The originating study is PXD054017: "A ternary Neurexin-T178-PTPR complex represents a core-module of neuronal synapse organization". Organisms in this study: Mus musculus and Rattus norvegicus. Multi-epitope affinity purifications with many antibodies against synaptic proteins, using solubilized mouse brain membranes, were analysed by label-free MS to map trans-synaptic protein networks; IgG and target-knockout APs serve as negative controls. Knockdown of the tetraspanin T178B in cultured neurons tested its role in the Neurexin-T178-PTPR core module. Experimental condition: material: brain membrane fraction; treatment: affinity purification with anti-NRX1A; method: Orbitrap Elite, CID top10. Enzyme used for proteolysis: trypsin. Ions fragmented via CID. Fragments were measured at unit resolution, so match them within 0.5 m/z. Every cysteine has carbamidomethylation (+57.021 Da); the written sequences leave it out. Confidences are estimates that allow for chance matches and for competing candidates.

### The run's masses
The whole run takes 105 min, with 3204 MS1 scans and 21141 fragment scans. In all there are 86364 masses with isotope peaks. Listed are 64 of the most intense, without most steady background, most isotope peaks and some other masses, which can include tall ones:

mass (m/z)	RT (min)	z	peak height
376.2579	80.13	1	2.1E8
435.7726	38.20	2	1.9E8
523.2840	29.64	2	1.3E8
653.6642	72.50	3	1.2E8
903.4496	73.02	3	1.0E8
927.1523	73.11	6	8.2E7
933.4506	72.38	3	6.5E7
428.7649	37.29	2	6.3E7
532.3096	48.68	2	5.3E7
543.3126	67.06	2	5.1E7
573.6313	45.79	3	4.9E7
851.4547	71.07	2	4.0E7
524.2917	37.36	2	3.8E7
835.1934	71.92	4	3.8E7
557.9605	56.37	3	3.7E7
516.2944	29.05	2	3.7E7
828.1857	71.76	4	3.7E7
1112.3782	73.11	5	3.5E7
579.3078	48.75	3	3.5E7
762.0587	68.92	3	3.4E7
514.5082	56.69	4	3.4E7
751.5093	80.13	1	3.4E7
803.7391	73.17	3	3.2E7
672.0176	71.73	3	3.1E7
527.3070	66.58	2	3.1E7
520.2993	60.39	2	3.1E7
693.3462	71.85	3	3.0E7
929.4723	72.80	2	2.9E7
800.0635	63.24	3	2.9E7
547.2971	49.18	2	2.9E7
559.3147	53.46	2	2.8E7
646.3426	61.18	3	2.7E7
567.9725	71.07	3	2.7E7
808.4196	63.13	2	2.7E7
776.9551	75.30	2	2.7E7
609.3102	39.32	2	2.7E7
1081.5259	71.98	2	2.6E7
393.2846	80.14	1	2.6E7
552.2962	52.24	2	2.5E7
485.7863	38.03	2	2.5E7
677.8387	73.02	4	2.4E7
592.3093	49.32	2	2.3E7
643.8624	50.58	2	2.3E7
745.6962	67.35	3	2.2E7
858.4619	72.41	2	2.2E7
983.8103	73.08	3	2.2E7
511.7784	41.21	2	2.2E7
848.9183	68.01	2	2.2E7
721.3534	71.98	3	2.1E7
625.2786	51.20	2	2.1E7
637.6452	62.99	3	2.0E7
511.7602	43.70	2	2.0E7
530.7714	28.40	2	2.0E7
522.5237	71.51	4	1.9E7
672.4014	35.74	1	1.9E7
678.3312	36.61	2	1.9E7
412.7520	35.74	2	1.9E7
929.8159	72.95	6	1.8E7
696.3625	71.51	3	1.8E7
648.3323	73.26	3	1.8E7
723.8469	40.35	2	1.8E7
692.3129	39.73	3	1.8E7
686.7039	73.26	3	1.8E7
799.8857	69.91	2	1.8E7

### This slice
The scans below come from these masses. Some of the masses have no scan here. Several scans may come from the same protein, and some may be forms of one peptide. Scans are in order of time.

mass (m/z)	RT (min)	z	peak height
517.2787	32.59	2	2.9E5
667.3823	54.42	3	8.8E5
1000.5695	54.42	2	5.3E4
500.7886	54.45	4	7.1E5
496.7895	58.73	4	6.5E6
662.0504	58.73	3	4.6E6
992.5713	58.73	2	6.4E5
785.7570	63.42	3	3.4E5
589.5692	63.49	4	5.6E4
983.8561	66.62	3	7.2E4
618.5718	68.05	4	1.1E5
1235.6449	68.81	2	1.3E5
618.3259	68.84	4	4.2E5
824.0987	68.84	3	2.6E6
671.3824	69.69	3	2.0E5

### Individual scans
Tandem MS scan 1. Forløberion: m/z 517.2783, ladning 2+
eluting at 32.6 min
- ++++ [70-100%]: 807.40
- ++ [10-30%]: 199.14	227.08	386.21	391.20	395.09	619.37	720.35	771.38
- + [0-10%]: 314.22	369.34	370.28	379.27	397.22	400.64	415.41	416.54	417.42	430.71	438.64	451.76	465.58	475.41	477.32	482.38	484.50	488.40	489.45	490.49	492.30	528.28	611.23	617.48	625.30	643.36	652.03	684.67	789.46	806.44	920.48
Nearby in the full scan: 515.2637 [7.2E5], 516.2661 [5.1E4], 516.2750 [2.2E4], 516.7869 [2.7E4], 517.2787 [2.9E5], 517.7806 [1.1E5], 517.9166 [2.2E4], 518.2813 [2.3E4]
Best candidate: ILSTIDSQ(deam)R
Confidence: almost certain, 98%
Source protein: RIKEN cDNA D430041D05 gene (D430041D05Rik, A0A2R8VKG2)
What each peak is: y3 +SQ(deam)R = 391.20, y5 +ID = 619.37, y6 +T = 720.35, y7 +S = 807.40, y8 +L = 920.48, b2 +IL = 227.08, b3 +S = 314.22, b4 +T = 415.41, b5 +I = 528.28, b6 +D = 643.36, y7-H2O = 789.46, y8-H2O++ = 451.76, b4-H2O = 397.22, b6-H2O = 625.30, a2 = 199.14

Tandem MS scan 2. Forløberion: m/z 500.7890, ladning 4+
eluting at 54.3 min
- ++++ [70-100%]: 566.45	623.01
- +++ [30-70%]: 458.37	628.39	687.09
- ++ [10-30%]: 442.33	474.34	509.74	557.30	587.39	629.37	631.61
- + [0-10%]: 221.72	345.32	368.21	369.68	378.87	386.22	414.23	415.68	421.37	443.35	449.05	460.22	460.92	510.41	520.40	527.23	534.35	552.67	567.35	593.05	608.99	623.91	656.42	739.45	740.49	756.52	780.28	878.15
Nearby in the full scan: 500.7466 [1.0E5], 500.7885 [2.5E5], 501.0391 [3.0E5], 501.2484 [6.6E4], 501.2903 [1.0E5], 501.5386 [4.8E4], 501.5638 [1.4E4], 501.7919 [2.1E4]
Best candidate: M(ox)ALTLHHVVLLQADPVVK
Confidence: almost certain, 99%
Source protein: RIKEN cDNA D430041D05 gene (D430041D05Rik, A0A2R8VKG2)
What each peak is: y3 +VVK = 345.32, y4 +P = 442.33, y4++ = 221.72, y6 +AD = 628.39, y7 +Q = 756.52, y7++ = 378.87, b8++ = 460.22, b9++ +V = 509.74, b10++ +L = 566.45, b11++ +L = 623.01, b12++ +Q = 687.09, b12+++ = 458.37, b16++ = 878.15, y7-NH3 = 739.45, y5 or b10-H2O++ = 557.30, y4 iso1 = 443.35, y6 iso1 = 629.37, y7-NH3 iso1 = 740.49

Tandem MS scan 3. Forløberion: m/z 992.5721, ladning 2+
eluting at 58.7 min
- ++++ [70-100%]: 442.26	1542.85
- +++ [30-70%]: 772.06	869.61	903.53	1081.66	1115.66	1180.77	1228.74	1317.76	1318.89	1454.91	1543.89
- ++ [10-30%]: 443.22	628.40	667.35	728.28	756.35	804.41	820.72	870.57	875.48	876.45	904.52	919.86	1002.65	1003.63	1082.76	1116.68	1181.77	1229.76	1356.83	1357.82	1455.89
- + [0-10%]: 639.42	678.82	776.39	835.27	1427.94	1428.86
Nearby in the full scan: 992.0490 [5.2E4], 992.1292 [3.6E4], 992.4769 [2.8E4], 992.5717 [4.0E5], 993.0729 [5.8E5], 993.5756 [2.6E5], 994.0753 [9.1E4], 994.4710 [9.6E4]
Relative to scan 2, this peptide measures about 16.00 Da lighter. The peaks in common include that scan's y4, y6 and y7.
Best candidate: MALTLHHVVLLQADPVVK
Confidence: almost certain, 99%
Source protein: RIKEN cDNA D430041D05 gene (D430041D05Rik, A0A2R8VKG2)
What each peak is: y4 = 442.26, y6 +AD = 628.40, y7 +Q = 756.35, y8 +L = 869.61, y10 +VL = 1081.66, y11 +V = 1180.77, y12 +H = 1317.76, y13 +H = 1454.91, y13++ = 728.28, y15++ +TL = 835.27, b6 = 667.35, b7 +H = 804.41, b8 +V = 903.53, b9 +V = 1002.65, b10 +L = 1115.66, b11 +L = 1228.74, b12 +Q = 1356.83, b13 +A = 1427.94, b14 +D = 1542.85, b14++ = 772.06, b15++ +P = 820.72, a6 = 639.42, a7 = 776.39, a8 = 875.48, y4 iso1 = 443.22, y8 iso1 = 870.57, b8 iso1 = 904.52, b9 iso1 = 1003.63, y10 iso1 = 1082.76, b10 iso1 = 1116.68, y11 iso1 = 1181.77, b11 iso1 = 1229.76, y12 iso1 = 1318.89, b12 iso1 = 1357.82, b13 iso1 = 1428.86, y13 iso1 = 1455.89, b14 iso1 = 1543.89

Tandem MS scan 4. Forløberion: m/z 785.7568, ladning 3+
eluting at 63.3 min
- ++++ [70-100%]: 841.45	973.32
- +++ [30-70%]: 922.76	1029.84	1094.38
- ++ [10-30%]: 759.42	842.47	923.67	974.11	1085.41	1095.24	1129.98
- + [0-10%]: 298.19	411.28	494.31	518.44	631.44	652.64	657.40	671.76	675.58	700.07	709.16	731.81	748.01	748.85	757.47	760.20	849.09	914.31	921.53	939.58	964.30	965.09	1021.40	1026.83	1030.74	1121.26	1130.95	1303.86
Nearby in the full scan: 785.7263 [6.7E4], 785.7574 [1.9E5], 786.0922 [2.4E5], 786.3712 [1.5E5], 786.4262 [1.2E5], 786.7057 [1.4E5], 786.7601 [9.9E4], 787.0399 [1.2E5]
Best candidate: PAELTYYTLYNGKPLLGTAAAK
Confidence: almost certain, 99%
Source protein: RIKEN cDNA D430041D05 gene (D430041D05Rik, A0A2R8VKG2)
What each peak is: y6 = 518.44, y7 +L = 631.44, y9 +PL = 841.45, y11 +GK = 1026.83, y13 +YN = 1303.86, y13++ = 652.64, y14++ +L = 709.16, y15++ +T = 759.42, y17++ +YY = 922.76, y18++ +T = 973.32, y19++ +L = 1029.84, y20++ +E = 1094.38, y21++ +A = 1129.98, b3 +PAE = 298.19, b4 +L = 411.28, b6 +TY = 675.58, b8 +YT = 939.58, y14-H2O++ = 700.07, y18-H2O++ = 964.30, y20-H2O++ = 1085.41, b5-H2O = 494.31, b6-H2O = 657.40, b8-H2O = 921.53, y9 iso1 = 842.47

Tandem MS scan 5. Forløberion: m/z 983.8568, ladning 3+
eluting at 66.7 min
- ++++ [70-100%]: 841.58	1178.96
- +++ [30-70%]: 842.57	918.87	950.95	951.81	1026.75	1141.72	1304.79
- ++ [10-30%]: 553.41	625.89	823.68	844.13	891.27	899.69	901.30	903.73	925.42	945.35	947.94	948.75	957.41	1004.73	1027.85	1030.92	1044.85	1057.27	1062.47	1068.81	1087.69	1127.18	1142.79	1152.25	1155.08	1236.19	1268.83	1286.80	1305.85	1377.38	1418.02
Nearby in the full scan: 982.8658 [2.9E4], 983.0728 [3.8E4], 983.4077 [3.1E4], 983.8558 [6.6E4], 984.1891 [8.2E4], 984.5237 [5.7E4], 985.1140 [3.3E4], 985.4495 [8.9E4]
Best candidate: VPGPKDPAELTYYTLYN(deam)GKPLLGTAAAK
Confidence: more likely than not, 75%
Not ruled out: something unlisted (less likely, 25%)
Source protein: RIKEN cDNA D430041D05 gene (D430041D05Rik, A0A2R8VKG2), if the peptide is right
What each peak is: y9 = 841.58, y11 +GK = 1026.75, y12 +N(deam) = 1141.72, y13 +Y = 1304.79, y14 +L = 1418.02, y22++ = 1178.96, y25+++ +PKD = 899.69, y26++ +G = 1377.38, y26+++ = 918.87, y27+++ +P = 950.95, b10 = 1004.73, b11++ +T = 553.41, b12 +Y = 1268.83, b15++ +YTL = 823.68, b11-H2O = 1087.69, y23++ or b23-H2O++ = 1236.19, y13-H2O or b24-H2O++ = 1286.80, y9 iso1 = 842.57, y11 iso1 = 1027.85, y12 iso1 = 1142.79, y13 iso1 = 1305.85

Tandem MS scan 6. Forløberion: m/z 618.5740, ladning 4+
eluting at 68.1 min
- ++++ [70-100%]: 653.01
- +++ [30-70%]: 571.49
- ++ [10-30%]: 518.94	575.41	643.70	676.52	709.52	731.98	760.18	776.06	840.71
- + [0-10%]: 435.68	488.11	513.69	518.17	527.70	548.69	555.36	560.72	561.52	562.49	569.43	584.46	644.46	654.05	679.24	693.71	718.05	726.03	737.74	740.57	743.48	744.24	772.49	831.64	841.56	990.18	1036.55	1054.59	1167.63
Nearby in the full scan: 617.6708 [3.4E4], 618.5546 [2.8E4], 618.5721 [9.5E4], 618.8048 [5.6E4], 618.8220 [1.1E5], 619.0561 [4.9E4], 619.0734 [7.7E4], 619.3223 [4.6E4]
Against scan 4, this peptide measures about 116.02 Da heavier. Recurring here: that scan's y6, y13++ and y14++.
Best candidate: DPAELTYYTLYN(deam)GKPLLGTAAAK
Confidence: more likely than not, 80%
Not ruled out: something unlisted (less likely, 20%)
Source protein: RIKEN cDNA D430041D05 gene (D430041D05Rik, A0A2R8VKG2), if the peptide is right
What each peak is: y6 = 518.17, y8 +LL = 744.24, y12++ = 571.49, y13++ +Y = 653.01, y13+++ = 435.68, y14++ +L = 709.52, y15++ +T = 760.18, b9 = 1054.59, b9++ = 527.70, b10 +L = 1167.63, b7-H2O = 772.49, b9-H2O = 1036.55

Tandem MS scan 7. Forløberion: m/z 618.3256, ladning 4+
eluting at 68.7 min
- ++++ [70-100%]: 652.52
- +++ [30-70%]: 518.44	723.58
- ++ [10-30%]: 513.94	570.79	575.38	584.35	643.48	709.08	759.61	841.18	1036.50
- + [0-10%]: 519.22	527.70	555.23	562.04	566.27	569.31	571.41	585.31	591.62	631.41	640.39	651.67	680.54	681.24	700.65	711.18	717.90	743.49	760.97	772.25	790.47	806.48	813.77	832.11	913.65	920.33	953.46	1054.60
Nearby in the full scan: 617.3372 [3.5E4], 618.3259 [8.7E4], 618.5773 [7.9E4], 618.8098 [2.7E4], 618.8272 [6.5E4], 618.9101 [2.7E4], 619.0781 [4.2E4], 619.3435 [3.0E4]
Compared with scan 4, this peptide measures about 115.02 Da heavier. Shared peaks include that scan's y6, y7, y13++, y14++ and y15++. Moved by the same mass: that scan's b6 to 790.47 (b7 here), b8 to 1054.60 (b9 here).
Best candidate: DPAELTYYTLYNGKPLLGTAAAK
Confidence: highly likely, 90%
Source protein: RIKEN cDNA D430041D05 gene (D430041D05Rik, A0A2R8VKG2)
What each peak is: y6 = 518.44, y7 +L = 631.41, y11++ = 513.94, y12++ +N = 570.79, y13++ +Y = 652.52, y14++ +L = 709.08, y15++ +T = 759.61, y16++ +Y = 841.18, b7 = 790.47, b8 +Y = 953.46, b9 +T = 1054.60, b10++ +L = 584.35, b9-H2O = 1036.50

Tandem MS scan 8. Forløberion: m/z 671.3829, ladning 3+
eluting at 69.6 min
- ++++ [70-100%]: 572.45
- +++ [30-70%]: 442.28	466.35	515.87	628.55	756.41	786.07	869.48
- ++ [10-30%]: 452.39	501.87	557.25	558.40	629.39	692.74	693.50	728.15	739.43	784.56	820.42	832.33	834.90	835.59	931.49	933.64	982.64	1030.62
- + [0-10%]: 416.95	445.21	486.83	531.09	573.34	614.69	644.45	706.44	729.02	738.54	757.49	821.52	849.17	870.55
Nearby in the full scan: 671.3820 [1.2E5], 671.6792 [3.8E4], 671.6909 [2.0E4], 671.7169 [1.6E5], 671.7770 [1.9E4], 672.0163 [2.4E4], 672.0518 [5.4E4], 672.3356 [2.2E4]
Relative to scan 3, the neutral mass is about 28.00 Da heavier. Shared peaks include that scan's y4, y6, y7, y8 and y13++. Shifted by that mass, divided by the ion's charge: that scan's b7 to 832.33, b8 to 931.49, b9 to 1030.62, b14++ to 786.07.
Best candidate: (fo)-MALTLHHVVLLQADPVVK
Confidence: more likely than not, 80%
Not ruled out: something unlisted (less likely, 20%)
Source protein: RIKEN cDNA D430041D05 gene (D430041D05Rik, A0A2R8VKG2), if the peptide is right
What each peak is: y4 = 442.28, y5 +D = 557.25, y6 +A = 628.55, y7 +Q = 756.41, y8 +L = 869.48, y9 +L = 982.64, y13++ = 728.15, y14++ +L = 784.56, b4 = 445.21, b5 +L = 558.40, b7 +HH = 832.33, b7++ = 416.95, b8 +V = 931.49, b8++ = 466.35, b9 +V = 1030.62, b9++ = 515.87, b10++ +L = 572.45, b12++ +LQ = 692.74, b14++ +AD = 786.07, b17++ +PVV = 933.64, y7-NH3 = 739.43, y15++ or b15++ = 834.90, y6 iso1 = 629.39, y7 iso1 = 757.49, y8 iso1 = 870.55

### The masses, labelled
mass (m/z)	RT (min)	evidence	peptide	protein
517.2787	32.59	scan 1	ILSTIDSQ(deam)R	RIKEN cDNA D430041D05 gene (A0A2R8VKG2)
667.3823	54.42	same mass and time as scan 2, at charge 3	M(ox)ALTLHHVVLLQADPVVK	RIKEN cDNA D430041D05 gene (A0A2R8VKG2)
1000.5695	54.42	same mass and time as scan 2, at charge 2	M(ox)ALTLHHVVLLQADPVVK	RIKEN cDNA D430041D05 gene (A0A2R8VKG2)
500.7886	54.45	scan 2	M(ox)ALTLHHVVLLQADPVVK	RIKEN cDNA D430041D05 gene (A0A2R8VKG2)
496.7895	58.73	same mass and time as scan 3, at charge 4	MALTLHHVVLLQADPVVK	RIKEN cDNA D430041D05 gene (A0A2R8VKG2)
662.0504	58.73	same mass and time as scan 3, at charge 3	MALTLHHVVLLQADPVVK	RIKEN cDNA D430041D05 gene (A0A2R8VKG2)
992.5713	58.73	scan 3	MALTLHHVVLLQADPVVK	RIKEN cDNA D430041D05 gene (A0A2R8VKG2)
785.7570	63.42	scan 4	PAELTYYTLYNGKPLLGTAAAK	RIKEN cDNA D430041D05 gene (A0A2R8VKG2)
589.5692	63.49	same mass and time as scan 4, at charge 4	PAELTYYTLYNGKPLLGTAAAK	RIKEN cDNA D430041D05 gene (A0A2R8VKG2)
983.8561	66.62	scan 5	VPGPKDPAELTYYTLYN(deam)GKPLLGTAAAK (uncertain)	RIKEN cDNA D430041D05 gene (A0A2R8VKG2), if the peptide is right
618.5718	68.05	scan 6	DPAELTYYTLYN(deam)GKPLLGTAAAK (uncertain)	RIKEN cDNA D430041D05 gene (A0A2R8VKG2), if the peptide is right
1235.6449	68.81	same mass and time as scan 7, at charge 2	DPAELTYYTLYNGKPLLGTAAAK	RIKEN cDNA D430041D05 gene (A0A2R8VKG2)
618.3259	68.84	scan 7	DPAELTYYTLYNGKPLLGTAAAK	RIKEN cDNA D430041D05 gene (A0A2R8VKG2)
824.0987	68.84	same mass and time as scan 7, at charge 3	DPAELTYYTLYNGKPLLGTAAAK	RIKEN cDNA D430041D05 gene (A0A2R8VKG2)
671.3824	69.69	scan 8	(fo)-MALTLHHVVLLQADPVVK (uncertain)	RIKEN cDNA D430041D05 gene (A0A2R8VKG2), if the peptide is right

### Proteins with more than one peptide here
- Scans 1, 2, 3, 4 and 7: 4 peptides of RIKEN cDNA D430041D05 gene (D430041D05Rik, A0A2R8VKG2). These scans cover residues 1376-1425 of its 2099 residues. Scans 5, 6 and 8 may belong here too.